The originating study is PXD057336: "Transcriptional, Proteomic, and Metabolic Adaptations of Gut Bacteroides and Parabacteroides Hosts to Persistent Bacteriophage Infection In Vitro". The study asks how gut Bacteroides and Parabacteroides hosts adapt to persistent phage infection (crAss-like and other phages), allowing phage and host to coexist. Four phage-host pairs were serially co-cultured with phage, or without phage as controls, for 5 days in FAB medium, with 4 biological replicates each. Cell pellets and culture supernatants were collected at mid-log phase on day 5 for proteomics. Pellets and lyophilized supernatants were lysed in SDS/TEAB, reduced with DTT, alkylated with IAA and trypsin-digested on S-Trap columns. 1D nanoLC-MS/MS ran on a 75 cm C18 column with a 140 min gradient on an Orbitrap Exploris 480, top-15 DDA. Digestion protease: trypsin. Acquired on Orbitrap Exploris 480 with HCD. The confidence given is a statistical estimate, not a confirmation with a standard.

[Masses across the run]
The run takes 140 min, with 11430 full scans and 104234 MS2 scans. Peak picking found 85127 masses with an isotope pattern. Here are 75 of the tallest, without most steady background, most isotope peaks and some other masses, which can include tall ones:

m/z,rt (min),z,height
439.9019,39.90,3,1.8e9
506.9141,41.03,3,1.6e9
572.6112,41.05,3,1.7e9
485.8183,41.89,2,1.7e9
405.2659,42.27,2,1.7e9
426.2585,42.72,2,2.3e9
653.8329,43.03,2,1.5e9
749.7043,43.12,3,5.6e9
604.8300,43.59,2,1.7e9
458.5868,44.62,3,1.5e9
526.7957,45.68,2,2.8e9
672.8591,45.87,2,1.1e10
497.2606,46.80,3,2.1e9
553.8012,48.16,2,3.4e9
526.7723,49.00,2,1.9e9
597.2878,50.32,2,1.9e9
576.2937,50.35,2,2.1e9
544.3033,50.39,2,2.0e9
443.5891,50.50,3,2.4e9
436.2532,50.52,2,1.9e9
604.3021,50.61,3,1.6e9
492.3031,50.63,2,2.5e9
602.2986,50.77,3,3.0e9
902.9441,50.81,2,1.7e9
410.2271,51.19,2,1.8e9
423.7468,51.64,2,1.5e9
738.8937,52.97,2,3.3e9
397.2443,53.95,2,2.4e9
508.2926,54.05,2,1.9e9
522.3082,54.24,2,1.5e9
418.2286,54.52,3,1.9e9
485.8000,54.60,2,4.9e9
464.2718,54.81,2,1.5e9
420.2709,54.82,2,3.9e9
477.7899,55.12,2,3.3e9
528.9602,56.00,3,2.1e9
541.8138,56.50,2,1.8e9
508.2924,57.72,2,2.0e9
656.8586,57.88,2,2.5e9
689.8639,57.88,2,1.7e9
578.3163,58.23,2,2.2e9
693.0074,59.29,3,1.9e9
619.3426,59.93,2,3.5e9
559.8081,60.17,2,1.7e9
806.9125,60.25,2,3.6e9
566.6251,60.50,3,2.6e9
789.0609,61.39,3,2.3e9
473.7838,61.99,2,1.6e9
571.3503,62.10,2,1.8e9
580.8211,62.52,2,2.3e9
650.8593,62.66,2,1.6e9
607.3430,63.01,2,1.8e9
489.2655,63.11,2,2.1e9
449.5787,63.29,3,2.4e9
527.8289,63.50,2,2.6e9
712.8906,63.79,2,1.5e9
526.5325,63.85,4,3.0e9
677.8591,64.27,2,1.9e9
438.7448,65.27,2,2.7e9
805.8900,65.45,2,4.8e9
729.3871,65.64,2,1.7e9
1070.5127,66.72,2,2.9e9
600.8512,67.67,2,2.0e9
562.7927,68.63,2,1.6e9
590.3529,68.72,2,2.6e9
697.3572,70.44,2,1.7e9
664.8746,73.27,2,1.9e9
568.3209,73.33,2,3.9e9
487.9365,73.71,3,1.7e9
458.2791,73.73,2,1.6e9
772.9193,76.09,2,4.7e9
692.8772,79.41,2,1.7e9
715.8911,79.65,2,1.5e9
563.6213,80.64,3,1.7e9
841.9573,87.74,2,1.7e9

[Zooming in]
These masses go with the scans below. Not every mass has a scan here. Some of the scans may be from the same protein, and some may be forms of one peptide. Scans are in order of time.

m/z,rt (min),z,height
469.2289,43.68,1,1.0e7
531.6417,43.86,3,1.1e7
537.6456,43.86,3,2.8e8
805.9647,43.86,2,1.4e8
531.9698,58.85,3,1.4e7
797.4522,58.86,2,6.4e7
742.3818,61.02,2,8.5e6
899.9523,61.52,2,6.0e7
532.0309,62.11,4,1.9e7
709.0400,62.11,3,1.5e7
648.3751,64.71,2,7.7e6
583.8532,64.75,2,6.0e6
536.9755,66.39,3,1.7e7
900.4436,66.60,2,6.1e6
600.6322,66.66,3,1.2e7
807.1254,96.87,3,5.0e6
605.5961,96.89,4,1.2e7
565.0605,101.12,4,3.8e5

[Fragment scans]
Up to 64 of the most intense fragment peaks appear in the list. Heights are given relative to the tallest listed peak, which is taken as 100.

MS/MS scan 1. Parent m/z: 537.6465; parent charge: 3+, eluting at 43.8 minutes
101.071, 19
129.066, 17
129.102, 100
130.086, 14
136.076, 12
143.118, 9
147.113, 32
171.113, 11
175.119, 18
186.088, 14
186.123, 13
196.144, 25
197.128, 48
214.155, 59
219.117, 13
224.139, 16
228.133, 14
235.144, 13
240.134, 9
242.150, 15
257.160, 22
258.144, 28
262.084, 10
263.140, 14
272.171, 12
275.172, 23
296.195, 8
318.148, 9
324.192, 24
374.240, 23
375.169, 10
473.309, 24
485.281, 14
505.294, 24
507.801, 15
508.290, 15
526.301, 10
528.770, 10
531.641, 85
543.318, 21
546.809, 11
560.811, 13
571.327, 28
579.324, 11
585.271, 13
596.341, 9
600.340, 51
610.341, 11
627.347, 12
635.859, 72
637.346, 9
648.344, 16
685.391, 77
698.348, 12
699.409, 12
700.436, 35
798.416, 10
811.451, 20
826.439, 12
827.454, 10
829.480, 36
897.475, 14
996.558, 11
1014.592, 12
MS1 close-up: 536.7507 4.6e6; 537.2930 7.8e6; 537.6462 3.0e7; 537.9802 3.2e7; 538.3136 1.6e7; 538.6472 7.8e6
Labelled peaks: 147.113 is y1 +K, 275.172 is y2 +Q, 374.240 is y3 +V, 473.309 is y4 +V, 700.436 is y7 +GAV, 829.480 is y8 +E, 1014.592 is y10 +GK, 507.801 is y10 2+, 543.318 is y11 2+ +A, 600.340 is y12 2+ +N, 635.859 is y13 2+ +A, 685.391 is y14 2+ +V, 242.150 is b2 +QI, 526.301 is b5 +VAN, 129.102 is y1-H2O, 130.086 is y1-NH3, 257.160 is y2-H2O, 258.144 is y2-NH3, 627.347 is y13-NH3 2+, 224.139 is b2-H2O, 324.192 is b3-NH3, 508.290 is b5-H2O, 579.324 is b6-H2O, 560.811 is b12-H2O 2+, 610.341 is b13-H2O 2+, 101.071 is a1, 214.155 is a2, 531.641 is parent-H2O 3+, 129.066 is internal-AG, 143.118 is internal-VA-CO, 171.113 is internal-VA, 186.088 is internal-AN, 186.123 is internal-GK, 228.133 is internal-VQ
Ranking:
1. QIVANAGKEGAVVVQK 0.99

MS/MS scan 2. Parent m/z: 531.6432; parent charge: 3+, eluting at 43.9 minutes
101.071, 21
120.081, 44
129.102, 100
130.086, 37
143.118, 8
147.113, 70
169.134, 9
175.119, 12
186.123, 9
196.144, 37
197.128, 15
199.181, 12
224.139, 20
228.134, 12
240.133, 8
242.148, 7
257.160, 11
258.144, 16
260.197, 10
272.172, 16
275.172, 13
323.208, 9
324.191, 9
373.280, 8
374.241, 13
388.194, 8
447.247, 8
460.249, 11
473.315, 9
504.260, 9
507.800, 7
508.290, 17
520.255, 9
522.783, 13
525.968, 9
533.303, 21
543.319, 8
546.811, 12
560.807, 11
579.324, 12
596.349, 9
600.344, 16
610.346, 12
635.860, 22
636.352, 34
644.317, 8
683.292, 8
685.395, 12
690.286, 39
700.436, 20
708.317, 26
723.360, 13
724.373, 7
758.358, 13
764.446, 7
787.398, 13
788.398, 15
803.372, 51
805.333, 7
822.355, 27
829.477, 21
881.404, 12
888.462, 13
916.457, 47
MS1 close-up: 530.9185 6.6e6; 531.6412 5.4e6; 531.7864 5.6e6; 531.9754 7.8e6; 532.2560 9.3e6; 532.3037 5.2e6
Labelled peaks: -
Ranking: unknown

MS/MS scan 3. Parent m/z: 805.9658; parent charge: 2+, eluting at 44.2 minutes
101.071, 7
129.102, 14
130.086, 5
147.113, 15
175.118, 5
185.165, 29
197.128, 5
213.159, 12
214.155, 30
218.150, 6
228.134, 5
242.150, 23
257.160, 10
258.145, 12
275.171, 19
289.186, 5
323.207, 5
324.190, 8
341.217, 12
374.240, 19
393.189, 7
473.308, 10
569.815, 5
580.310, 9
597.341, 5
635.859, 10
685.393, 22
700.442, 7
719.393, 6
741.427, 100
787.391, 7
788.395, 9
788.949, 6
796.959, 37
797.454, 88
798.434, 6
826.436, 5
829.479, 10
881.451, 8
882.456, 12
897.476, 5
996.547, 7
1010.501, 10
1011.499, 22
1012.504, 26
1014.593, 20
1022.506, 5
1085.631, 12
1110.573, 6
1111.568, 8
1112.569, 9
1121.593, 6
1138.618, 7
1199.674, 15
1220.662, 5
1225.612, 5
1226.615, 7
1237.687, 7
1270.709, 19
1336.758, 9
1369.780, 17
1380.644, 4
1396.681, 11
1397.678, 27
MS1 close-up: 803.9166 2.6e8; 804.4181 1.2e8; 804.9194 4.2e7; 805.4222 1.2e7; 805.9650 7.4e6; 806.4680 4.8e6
The same neutral mass as scan 1, in a different charge state and at about the same time. The peaks in common include scan 1's y2, y3, y4, y7, y8, y10, y13 2+ and y14 2+.
Labelled peaks: 147.113 is y1 +K, 275.171 is y2 +Q, 374.240 is y3 +V, 473.308 is y4 +V, 700.442 is y7 +GAV, 829.479 is y8 +E, 1014.593 is y10 +GK, 1085.631 is y11 +A, 1199.674 is y12 +N, 1270.709 is y13 +A, 635.859 is y13 2+, 1369.780 is y14 +V, 685.393 is y14 2+, 242.150 is b2 +QI, 341.217 is b3 +V, 597.341 is b6 +ANA, 1138.618 is b12, 569.815 is b12 2+, 1237.687 is b13 +V, 1336.758 is b14 +V, 129.102 is y1-H2O, 130.086 is y1-NH3, 257.160 is y2-H2O, 258.145 is y2-NH3, 323.207 is b3-H2O, 324.190 is b3-NH3, 580.310 is b6-NH3, 1121.593 is b12-NH3, 1220.662 is b13-NH3, 101.071 is a1, 214.155 is a2, 796.959 is parent-H2O 2+, 797.454 is parent-NH3 2+, 185.165 is internal-IV-CO, 213.159 is internal-IV, 228.134 is internal-VQ
Ranking:
1. QIVANAGKEGAVVVQK 0.99

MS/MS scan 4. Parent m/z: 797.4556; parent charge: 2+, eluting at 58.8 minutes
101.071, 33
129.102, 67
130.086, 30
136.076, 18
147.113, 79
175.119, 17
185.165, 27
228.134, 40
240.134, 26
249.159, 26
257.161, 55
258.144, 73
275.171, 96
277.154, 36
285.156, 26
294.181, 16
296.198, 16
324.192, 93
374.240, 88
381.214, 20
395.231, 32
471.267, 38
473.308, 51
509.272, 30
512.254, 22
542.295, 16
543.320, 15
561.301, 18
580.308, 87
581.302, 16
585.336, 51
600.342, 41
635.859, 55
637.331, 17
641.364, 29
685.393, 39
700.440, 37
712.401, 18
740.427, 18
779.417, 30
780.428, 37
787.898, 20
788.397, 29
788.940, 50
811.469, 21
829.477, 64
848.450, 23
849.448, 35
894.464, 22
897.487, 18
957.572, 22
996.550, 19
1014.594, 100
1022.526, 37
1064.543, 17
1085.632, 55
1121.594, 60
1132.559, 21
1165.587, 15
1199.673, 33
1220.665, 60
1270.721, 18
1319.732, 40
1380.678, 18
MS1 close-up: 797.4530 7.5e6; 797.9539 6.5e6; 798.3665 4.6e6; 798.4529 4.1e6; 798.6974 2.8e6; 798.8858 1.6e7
Against scan 3, the neutral mass is about 17.02 Da lighter. Shared peaks include that scan's y7, y8, y10, y11, y12, y13, y13 2+ and y14 2+. Shifted by that mass, divided by the ion's charge: scan 3's b3 to 324.192, b6 to 580.308, b12 to 1121.594, b12 2+ to 561.301, b13 to 1220.665.
Labelled peaks: 147.113 is y1 +K, 275.171 is y2 +Q, 374.240 is y3 +V, 473.308 is y4 +V, 700.440 is y7 +GAV, 829.477 is y8 +E, 957.572 is y9 +K, 1014.594 is y10 +G, 1085.632 is y11 +A, 543.320 is y11 2+, 1199.673 is y12 +N, 600.342 is y12 2+, 1270.721 is y13 +A, 635.859 is y13 2+, 685.393 is y14 2+ +V, 324.192 is b3 +[-17.0265]-QIV, 395.231 is b4 +A, 509.272 is b5 +N, 580.308 is b6 +A, 637.331 is b7 +G, 894.464 is b9 +KE, 1022.526 is b11 +GA, 1121.594 is b12 +V, 561.301 is b12 2+, 1220.665 is b13 +V, 1319.732 is b14 +V, 129.102 is y1-H2O, 130.086 is y1-NH3, 257.161 is y2-H2O, 258.144 is y2-NH3, 811.469 is y8-H2O, 296.198 is a3, 788.940 is parent-NH3 2+, 228.134 is internal-VQ, 285.156 is internal-VAN, 101.071 is imm Q
Ranking:
1. [-17.0265]-QIVANAGKEGAVVVQK 0.99

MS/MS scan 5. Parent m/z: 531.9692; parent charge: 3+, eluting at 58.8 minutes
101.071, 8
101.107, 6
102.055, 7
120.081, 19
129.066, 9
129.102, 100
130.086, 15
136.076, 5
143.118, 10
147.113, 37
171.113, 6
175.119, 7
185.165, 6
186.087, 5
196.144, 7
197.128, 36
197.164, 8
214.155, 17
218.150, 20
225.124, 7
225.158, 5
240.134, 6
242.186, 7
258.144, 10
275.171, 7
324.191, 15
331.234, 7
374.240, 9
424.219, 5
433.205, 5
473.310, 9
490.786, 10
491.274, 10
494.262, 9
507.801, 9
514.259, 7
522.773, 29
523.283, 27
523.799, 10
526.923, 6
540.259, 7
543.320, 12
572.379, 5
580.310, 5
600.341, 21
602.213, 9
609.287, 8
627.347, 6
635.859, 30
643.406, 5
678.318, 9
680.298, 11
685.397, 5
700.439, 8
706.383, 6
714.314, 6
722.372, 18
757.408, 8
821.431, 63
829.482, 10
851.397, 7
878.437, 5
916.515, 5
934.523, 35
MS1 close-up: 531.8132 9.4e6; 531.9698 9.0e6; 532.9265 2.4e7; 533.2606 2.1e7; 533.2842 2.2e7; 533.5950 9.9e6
Same neutral mass as scan 4, in a different charge state and at about the same time. Recurring here: scan 4's y3, y4, y7, y8, y11 2+, y12 2+, y13 2+ and y14 2+.
Labelled peaks: 147.113 is y1 +K, 275.171 is y2 +Q, 374.240 is y3 +V, 473.310 is y4 +V, 572.379 is y5 +V, 643.406 is y6 +A, 700.439 is y7 +G, 829.482 is y8 +E, 507.801 is y10 2+ +GK, 543.320 is y11 2+ +A, 600.341 is y12 2+ +N, 635.859 is y13 2+ +A, 685.397 is y14 2+ +V, 225.124 is b2 +[-17.0265]-QI, 324.191 is b3 +V, 580.310 is b6 +ANA, 129.102 is y1-H2O, 130.086 is y1-NH3, 258.144 is y2-NH3, 627.347 is y13-NH3 2+, 197.128 is a2, 101.071 is imm Q, 101.107 is imm K, 102.055 is imm E
Ranking:
1. [-17.0265]-QIVANAGKEGAVVVQK 0.99
Probable second peptide in the scan: KLVLDFAEK, charge 2, m/z 531.81; its peaks: 242.186 is b2, 494.262 is y4, 609.287 is y5, 722.372 is y6, 916.515 is b8, 934.523 is y8

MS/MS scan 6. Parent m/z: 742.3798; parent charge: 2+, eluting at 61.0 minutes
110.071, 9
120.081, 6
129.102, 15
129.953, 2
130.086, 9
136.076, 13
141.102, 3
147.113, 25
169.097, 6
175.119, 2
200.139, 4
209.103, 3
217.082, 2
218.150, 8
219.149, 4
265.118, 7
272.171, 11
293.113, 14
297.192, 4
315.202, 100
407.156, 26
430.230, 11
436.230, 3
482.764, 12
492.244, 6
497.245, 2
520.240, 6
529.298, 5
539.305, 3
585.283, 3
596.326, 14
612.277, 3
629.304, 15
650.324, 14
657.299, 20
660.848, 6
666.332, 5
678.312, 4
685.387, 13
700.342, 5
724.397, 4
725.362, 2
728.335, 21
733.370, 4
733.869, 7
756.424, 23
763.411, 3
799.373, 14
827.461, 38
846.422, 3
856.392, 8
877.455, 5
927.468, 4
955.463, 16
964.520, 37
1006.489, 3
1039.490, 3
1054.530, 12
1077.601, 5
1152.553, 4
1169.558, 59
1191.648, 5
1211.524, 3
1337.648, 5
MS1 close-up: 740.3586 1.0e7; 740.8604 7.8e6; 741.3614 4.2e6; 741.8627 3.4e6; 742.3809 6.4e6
Labelled peaks: 147.113 is y1 +K, 218.150 is y2 +A, 315.202 is y3 +P, 430.230 is y4 +D, 529.298 is y5 +V, 685.387 is y7 +GV, 756.424 is y8 +A, 827.461 is y9 +A, 964.520 is y10 +H, 482.764 is y10 2+, 1077.601 is y11 +L, 539.305 is y11 2+, 1191.648 is y12 +N, 596.326 is y12 2+, 660.848 is y13 2+ +E, 293.113 is b2 +YE, 407.156 is b3 +N, 520.240 is b4 +L, 657.299 is b5 +H, 728.335 is b6 +A, 799.373 is b7 +A, 856.392 is b8 +G, 955.463 is b9 +V, 1054.530 is b10 +V, 1169.558 is b11 +D, 585.283 is b11 2+, 1337.648 is b13 +PA, 129.102 is y1-H2O, 130.086 is y1-NH3, 200.139 is y2-H2O, 297.192 is y3-H2O, 265.118 is a2, 492.244 is a4, 629.304 is a5, 700.342 is a6, 927.468 is a9, 733.370 is parent-H2O 2+, 733.869 is parent-NH3 2+, 141.102 is internal-PA-CO, 169.097 is internal-PA, 209.103 is internal-HA, 436.230 is internal-NLHA, 110.071 is imm H, 136.076 is imm Y
Ranking:
1. YENLHAAGVVDPAK 0.99

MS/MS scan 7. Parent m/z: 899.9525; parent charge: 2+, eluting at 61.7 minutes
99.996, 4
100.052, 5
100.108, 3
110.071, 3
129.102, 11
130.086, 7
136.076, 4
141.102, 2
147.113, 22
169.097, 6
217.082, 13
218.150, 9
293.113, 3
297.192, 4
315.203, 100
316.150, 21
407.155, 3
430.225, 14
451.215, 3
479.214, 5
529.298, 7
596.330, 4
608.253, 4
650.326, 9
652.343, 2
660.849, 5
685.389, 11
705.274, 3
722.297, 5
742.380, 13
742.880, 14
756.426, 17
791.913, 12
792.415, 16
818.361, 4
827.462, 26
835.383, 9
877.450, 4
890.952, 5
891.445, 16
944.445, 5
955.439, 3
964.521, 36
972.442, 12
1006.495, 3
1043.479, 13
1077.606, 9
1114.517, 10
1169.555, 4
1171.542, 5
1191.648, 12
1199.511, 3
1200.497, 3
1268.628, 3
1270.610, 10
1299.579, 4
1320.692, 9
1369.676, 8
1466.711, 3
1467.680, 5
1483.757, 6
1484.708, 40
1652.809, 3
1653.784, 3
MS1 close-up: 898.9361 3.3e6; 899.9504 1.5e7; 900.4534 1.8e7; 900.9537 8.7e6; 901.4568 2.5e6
Compared with scan 6, the neutral mass is about 315.15 Da heavier. Recurring here: scan 6's y7, y8, y9, y10, y11, y12, y12 2+ and y13 2+. Moved by the same mass: scan 6's b2 to 608.253 (b5 here), b3 to 722.297 (b6 here), b4 to 835.383 (b7 here), b5 to 972.442 (b8 here), b6 to 1043.479 (b9 here).
Labelled peaks: 147.113 is y1 +K, 218.150 is y2 +A, 315.203 is y3 +P, 430.225 is y4 +D, 529.298 is y5 +V, 685.389 is y7 +GV, 756.426 is y8 +A, 827.462 is y9 +A, 964.521 is y10 +H, 1077.606 is y11 +L, 1191.648 is y12 +N, 596.330 is y12 2+, 1320.692 is y13 +E, 660.849 is y13 2+, 1483.757 is y14 +Y, 742.380 is y14 2+, 791.913 is y15 2+ +V, 217.082 is b2 +TD, 316.150 is b3 +V, 479.214 is b4 +Y, 608.253 is b5 +E, 722.297 is b6 +N, 835.383 is b7 +L, 972.442 is b8 +H, 1043.479 is b9 +A, 1114.517 is b10 +A, 1171.542 is b11 +G, 1270.610 is b12 +V, 1369.676 is b13 +V, 1484.708 is b14 +D, 129.102 is y1-H2O, 130.086 is y1-NH3, 297.192 is y3-H2O, 705.274 is b6-NH3, 818.361 is b7-NH3, 1467.680 is b14-NH3, 451.215 is a4, 944.445 is a8, 890.952 is parent-H2O 2+, 891.445 is parent-NH3 2+, 141.102 is internal-PA-CO, 169.097 is internal-PA, 293.113 is internal-YE, 407.155 is internal-YEN, 110.071 is imm H, 136.076 is imm Y, 742.880 is y14 2+ 13C, 792.415 is y15 2+ 13C
Ranking:
1. TDVYENLHAAGVVDPAK 0.99

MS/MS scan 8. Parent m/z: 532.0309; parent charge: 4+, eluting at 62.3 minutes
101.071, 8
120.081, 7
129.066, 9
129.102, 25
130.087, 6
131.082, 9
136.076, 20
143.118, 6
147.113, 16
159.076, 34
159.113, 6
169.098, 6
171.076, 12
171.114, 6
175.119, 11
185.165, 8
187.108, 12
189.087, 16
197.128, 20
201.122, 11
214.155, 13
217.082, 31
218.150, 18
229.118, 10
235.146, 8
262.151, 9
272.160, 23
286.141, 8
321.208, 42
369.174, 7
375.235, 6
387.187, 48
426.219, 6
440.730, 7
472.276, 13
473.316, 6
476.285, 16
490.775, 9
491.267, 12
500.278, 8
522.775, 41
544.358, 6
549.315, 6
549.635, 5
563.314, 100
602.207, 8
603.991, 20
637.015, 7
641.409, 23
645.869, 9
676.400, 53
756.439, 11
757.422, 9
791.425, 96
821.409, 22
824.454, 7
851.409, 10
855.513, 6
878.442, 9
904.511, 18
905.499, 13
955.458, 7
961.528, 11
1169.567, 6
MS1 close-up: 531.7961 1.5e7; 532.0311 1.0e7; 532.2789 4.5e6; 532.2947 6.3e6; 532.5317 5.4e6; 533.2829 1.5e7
Relative to scan 7, the neutral mass is about 326.20 Da heavier. The peaks in common include scan 7's b2. Shifted by that mass: scan 7's y1 to 473.316 (y4 here), y2 to 544.358 (y5 here), y3 to 641.409 (y6 here), y4 to 756.439 (y7 here), y5 to 855.513 (y8 here).
Labelled peaks: 175.119 is y1 +R, 473.316 is y4 +KVA, 544.358 is y5 +A, 641.409 is y6 +P, 321.208 is y6 2+, 756.439 is y7 +D, 855.513 is y8 +V, 645.869 is y13 2+, 549.635 is y16 3+ +ENL, 603.991 is y17 3+ +Y, 637.015 is y18 3+ +V, 217.082 is b2 +TD, 189.087 is a2, 136.076 is imm Y
Ranking:
1. TDVYENLHAAGVVDPAKVAR 0.99
Probable second peptide in the scan: TGLDISTISR, charge 2, m/z 531.80; its peaks: 159.076 is b2, 262.151 is y2, 272.160 is b3, 375.235 is y3, 387.187 is b4, 476.285 is y4, 563.314 is y5, 676.400 is y6, 791.425 is y7, 904.511 is y8, 961.528 is y9

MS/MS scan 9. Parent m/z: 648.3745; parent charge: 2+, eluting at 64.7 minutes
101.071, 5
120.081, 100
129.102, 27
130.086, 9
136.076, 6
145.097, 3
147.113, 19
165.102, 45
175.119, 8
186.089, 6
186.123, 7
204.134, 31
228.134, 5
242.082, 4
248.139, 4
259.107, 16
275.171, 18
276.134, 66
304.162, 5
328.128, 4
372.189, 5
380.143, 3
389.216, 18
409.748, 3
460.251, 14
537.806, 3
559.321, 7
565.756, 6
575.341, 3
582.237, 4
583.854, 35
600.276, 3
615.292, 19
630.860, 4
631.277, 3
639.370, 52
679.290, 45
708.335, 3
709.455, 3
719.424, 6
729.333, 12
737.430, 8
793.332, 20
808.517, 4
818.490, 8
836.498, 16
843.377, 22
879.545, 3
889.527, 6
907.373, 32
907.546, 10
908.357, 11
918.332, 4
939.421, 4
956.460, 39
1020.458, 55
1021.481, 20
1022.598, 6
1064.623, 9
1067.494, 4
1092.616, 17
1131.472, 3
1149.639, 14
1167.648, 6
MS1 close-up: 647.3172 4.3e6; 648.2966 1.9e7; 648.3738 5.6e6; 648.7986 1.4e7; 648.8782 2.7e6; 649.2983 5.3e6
Labelled peaks: 147.113 is y1 +K, 204.134 is y2 +G, 275.171 is y3 +A, 389.216 is y4 +N, 460.251 is y5 +A, 559.321 is y6 +V, 583.854 is y11 2+, 737.430 is b6, 836.498 is b7 +V, 1092.616 is b10 +ANA, 1149.639 is b11 +G, 129.102 is y1-H2O, 130.086 is y1-NH3, 186.123 is y2-H2O, 372.189 is y4-NH3, 575.341 is y11-NH3 2+, 719.424 is b6-H2O, 818.490 is b7-H2O, 409.748 is b7-H2O 2+, 889.527 is b8-H2O, 537.806 is b10-H2O 2+, 1064.623 is a10, 639.370 is parent-H2O 2+, 101.071 is imm Q
Ranking:
1. EPLRQIVANAGK 0.99

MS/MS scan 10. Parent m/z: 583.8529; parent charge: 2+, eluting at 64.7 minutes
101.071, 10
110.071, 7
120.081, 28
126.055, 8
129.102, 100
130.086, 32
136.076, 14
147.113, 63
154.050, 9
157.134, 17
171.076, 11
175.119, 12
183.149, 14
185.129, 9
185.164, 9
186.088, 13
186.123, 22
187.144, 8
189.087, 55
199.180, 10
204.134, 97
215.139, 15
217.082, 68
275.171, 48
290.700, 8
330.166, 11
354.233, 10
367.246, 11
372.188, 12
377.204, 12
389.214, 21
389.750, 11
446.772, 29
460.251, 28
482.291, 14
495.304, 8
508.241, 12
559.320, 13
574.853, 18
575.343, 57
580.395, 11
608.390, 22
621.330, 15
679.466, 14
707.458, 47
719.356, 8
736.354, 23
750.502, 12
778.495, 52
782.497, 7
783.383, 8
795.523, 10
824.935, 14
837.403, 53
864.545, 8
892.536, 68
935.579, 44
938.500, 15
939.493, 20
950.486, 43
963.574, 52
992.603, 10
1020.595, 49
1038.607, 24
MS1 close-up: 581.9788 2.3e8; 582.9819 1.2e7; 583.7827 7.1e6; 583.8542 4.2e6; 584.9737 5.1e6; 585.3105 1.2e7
Against scan 9, this peptide measures about 129.04 Da lighter. The peaks in common include scan 9's y1, y2, y3, y4, y5 and y6. Shifted by that mass: scan 9's b6 to 608.390 (b5 here), b7 to 707.458 (b6 here), b10 to 963.574 (b9 here), b11 to 1020.595 (b10 here).
Labelled peaks: 147.113 is y1 +K, 204.134 is y2 +G, 275.171 is y3 +A, 389.214 is y4 +N, 460.251 is y5 +A, 559.320 is y6 +V, 367.246 is b3 +PLR, 495.304 is b4 +Q, 608.390 is b5 +I, 707.458 is b6 +V, 354.233 is b6 2+, 778.495 is b7 +A, 389.750 is b7 2+, 892.536 is b8 +N, 446.772 is b8 2+, 963.574 is b9 +A, 482.291 is b9 2+, 1020.595 is b10 +G, 129.102 is y1-H2O, 130.086 is y1-NH3, 186.123 is y2-H2O, 372.188 is y4-NH3, 183.149 is a2, 580.395 is a5, 679.466 is a6, 750.502 is a7, 864.545 is a8, 935.579 is a9, 992.603 is a10, 574.853 is parent-H2O 2+, 575.343 is parent-NH3 2+, 186.088 is internal-AN, 101.071 is imm Q
Ranking:
1. PLRQIVANAGK 0.99

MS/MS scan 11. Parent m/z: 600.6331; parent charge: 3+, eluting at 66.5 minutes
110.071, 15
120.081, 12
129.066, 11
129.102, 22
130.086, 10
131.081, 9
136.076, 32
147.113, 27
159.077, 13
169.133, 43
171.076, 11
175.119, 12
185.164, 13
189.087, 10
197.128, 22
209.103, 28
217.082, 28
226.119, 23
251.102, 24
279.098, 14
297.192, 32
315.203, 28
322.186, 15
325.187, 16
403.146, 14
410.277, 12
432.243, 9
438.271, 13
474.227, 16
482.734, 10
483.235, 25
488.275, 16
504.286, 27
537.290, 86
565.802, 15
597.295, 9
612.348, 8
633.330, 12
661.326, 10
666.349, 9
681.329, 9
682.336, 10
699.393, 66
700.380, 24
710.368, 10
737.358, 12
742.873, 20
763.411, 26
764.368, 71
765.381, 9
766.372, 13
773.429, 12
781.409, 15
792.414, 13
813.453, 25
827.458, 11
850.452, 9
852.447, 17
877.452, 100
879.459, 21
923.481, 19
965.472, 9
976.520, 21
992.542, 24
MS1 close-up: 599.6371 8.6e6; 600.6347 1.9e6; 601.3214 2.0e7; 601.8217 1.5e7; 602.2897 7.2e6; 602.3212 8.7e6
Against scan 7, the neutral mass is about 0.99 Da heavier. The peaks in common include scan 7's b2, y1, y3 and y9. Shifted by that mass, divided by the ion's charge: that scan's y14 2+ to 742.873, y15 2+ to 792.414.
Labelled peaks: 147.113 is y1 +K, 315.203 is y3 +PA, 827.458 is y9, 742.873 is y14 2+, 792.414 is y15 2+ +V, 217.082 is b2 +TD, 129.102 is y1-H2O, 130.086 is y1-NH3, 297.192 is y3-H2O, 189.087 is a2, 110.071 is imm H, 136.076 is imm Y
Ranking:
1. TDVYEN[+0.9840]LHAAGVVDPAK 0.60

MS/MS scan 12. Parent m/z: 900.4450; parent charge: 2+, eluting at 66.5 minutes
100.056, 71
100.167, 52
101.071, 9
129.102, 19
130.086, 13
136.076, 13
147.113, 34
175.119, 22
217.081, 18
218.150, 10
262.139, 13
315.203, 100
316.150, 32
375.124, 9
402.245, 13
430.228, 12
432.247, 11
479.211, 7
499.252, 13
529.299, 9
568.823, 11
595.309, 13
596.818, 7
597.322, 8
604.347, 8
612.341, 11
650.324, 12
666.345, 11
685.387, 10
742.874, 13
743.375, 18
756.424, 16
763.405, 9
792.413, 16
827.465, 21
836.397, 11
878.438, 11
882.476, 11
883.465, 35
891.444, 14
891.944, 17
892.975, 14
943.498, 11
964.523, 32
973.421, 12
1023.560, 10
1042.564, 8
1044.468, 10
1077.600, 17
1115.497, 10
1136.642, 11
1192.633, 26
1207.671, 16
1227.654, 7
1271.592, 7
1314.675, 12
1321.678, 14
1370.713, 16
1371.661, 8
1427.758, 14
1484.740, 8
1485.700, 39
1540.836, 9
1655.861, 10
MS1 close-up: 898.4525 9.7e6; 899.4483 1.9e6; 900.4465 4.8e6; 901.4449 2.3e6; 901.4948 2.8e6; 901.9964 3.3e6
Against scan 7, the neutral mass is about 0.99 Da heavier. The peaks in common include scan 7's y3, y4, y5, y7, y8, y9, y10 and y11. Moved by the same mass: scan 7's b8 to 973.421, b9 to 1044.468, b10 to 1115.497, b12 to 1271.592, b14 to 1485.700.
Labelled peaks: 147.113 is y1 +K, 218.150 is y2 +A, 315.203 is y3 +P, 430.228 is y4 +D, 529.299 is y5 +V, 685.387 is y7 +GV, 756.424 is y8 +A, 827.465 is y9 +A, 964.523 is y10 +H, 1077.600 is y11 +L, 1192.633 is y12 +N[+0.9840], 596.818 is y12 2+, 1321.678 is y13 +E, 1484.740 is y14 +Y, 742.874 is y14 2+, 792.413 is y15 2+ +V, 217.081 is b2 +TD, 316.150 is b3 +V, 479.211 is b4 +Y, 973.421 is b8, 1044.468 is b9 +A, 1115.497 is b10 +A, 1271.592 is b12 +GV, 1485.700 is b14 +VD, 129.102 is y1-H2O, 130.086 is y1-NH3, 891.444 is parent-H2O 2+, 136.076 is imm Y, 597.322 is y12 2+ 13C, 743.375 is y14 2+ 13C, 891.944 is parent-H2O 2+ 13C
Ranking:
1. TDVYEN[+0.9840]LHAAGVVDPAK 0.99

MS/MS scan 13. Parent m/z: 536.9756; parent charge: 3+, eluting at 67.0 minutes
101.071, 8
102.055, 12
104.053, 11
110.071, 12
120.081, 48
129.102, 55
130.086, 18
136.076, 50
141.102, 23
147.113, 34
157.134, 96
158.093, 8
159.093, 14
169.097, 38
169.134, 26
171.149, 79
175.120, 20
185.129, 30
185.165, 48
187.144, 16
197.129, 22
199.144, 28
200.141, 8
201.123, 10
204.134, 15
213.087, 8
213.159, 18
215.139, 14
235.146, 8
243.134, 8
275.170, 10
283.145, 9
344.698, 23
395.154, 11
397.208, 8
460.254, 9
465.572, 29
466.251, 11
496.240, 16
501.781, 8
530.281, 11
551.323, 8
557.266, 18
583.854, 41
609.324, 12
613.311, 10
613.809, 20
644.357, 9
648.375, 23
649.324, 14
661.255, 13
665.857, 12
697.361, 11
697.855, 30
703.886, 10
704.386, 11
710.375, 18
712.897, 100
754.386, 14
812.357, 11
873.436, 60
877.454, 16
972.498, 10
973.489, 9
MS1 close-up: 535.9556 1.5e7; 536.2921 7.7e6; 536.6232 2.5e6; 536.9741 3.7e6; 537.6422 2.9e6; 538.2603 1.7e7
Against scan 9, this peptide measures about 313.17 Da heavier. The peaks in common include that scan's y1, y2, y3, y5 and y11 2+.
Labelled peaks: 147.113 is y1 +K, 204.134 is y2 +G, 275.170 is y3 +A, 460.254 is y5 +AN, 583.854 is y11 2+, 648.375 is y12 2+ +E, 712.897 is y13 2+ +E, 185.129 is b2 +AI, 129.102 is y1-H2O, 130.086 is y1-NH3, 703.886 is y13-H2O 2+, 704.386 is y13-NH3 2+, 157.134 is a2, 101.071 is imm Q, 102.055 is imm E
Ranking:
1. AIEEPLRQIVANAGK 0.99

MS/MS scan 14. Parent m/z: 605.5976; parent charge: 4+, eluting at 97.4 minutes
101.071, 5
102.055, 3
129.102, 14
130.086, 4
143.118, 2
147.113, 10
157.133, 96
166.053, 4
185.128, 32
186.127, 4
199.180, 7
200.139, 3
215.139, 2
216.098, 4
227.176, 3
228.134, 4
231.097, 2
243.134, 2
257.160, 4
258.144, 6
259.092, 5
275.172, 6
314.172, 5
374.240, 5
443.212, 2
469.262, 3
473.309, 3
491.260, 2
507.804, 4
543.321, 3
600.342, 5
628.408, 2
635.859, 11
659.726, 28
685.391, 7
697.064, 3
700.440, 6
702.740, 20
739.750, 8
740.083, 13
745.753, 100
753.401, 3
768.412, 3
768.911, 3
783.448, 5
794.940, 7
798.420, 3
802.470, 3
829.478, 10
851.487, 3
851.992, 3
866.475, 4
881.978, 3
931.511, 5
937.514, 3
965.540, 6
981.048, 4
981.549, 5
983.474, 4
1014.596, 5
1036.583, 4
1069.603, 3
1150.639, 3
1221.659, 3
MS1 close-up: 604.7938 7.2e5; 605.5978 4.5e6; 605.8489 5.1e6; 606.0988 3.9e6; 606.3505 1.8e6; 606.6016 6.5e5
Against scan 1, this peptide measures about 808.44 Da heavier. Recurring here: that scan's y7, y8, y10, y10 2+, y11 2+, y12 2+, y13 2+ and y14 2+.
Labelled peaks: 147.113 is y1 +K, 275.172 is y2 +Q, 374.240 is y3 +V, 473.309 is y4 +V, 700.440 is y7 +GAV, 829.478 is y8 +E, 1014.596 is y10 +GK, 507.804 is y10 2+, 543.321 is y11 2+ +A, 600.342 is y12 2+ +N, 635.859 is y13 2+ +A, 685.391 is y14 2+ +V, 659.726 is y19 3+, 702.740 is y20 3+ +E, 745.753 is y21 3+ +E, 783.448 is y22 3+ +I, 185.128 is b2 +AI, 314.172 is b3 +E, 443.212 is b4 +E, 937.514 is b8, 469.262 is b8 2+, 129.102 is y1-H2O, 130.086 is y1-NH3, 257.160 is y2-H2O, 258.144 is y2-NH3, 157.133 is a2, 200.139 is internal-VQ-CO, 215.139 is internal-IE-CO, 228.134 is internal-VQ, 231.097 is internal-EE-CO, 243.134 is internal-IE, 259.092 is internal-EE, 101.071 is imm Q, 102.055 is imm E
Ranking:
1. AIEEPLRQIVANAGKEGAVVVQK 0.99

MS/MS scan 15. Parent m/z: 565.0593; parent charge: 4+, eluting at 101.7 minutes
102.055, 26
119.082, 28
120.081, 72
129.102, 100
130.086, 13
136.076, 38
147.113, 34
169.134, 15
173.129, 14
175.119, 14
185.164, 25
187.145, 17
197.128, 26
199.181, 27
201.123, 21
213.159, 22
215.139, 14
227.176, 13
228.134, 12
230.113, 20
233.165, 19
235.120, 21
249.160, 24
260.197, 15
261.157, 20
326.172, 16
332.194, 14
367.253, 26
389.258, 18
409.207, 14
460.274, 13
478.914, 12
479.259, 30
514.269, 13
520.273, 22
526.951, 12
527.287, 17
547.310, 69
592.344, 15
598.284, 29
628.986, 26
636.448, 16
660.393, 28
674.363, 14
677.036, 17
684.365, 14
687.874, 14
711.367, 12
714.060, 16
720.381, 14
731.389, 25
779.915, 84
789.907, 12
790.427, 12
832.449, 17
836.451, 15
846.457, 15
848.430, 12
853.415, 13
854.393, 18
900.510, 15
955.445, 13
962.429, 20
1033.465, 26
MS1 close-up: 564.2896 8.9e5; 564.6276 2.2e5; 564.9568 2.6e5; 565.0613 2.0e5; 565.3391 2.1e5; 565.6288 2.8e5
Labelled peaks: -
Ranking: no peptide assigned

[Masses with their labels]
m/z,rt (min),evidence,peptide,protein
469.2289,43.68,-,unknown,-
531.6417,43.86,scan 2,unknown,-
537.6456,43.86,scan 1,QIVANAGKEGAVVVQK,groL
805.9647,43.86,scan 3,QIVANAGKEGAVVVQK,groL
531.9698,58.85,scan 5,[-17.0265]-QIVANAGKEGAVVVQK,groL
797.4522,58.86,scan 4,[-17.0265]-QIVANAGKEGAVVVQK,groL
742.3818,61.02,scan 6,YENLHAAGVVDPAK,groL
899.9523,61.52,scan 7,TDVYENLHAAGVVDPAK,groL
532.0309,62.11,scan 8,TDVYENLHAAGVVDPAKVAR,groL
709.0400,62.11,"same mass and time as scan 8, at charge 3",TDVYENLHAAGVVDPAKVAR,groL
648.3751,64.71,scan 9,EPLRQIVANAGK,groL
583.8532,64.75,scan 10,PLRQIVANAGK,groL
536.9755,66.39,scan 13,AIEEPLRQIVANAGK,groL
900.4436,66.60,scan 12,TDVYEN[+0.9840]LHAAGVVDPAK,groL
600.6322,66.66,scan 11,TDVYEN[+0.9840]LHAAGVVDPAK (uncertain),"groL, if the peptide is right"
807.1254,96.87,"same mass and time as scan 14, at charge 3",AIEEPLRQIVANAGKEGAVVVQK,groL
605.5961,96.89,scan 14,AIEEPLRQIVANAGKEGAVVVQK,groL
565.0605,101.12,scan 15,unknown,-

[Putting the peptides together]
- Scans 1, 3, 4, 5, 6, 7, 8, 9, 10, 12, 13 and 14: 8 peptides of Chaperonin GroEL (groL, A0A139LU47, Bacteroides intestinalis). These scans cover residues 446-468 and 482-501 of its 545 residues. Scan 11 may belong here too.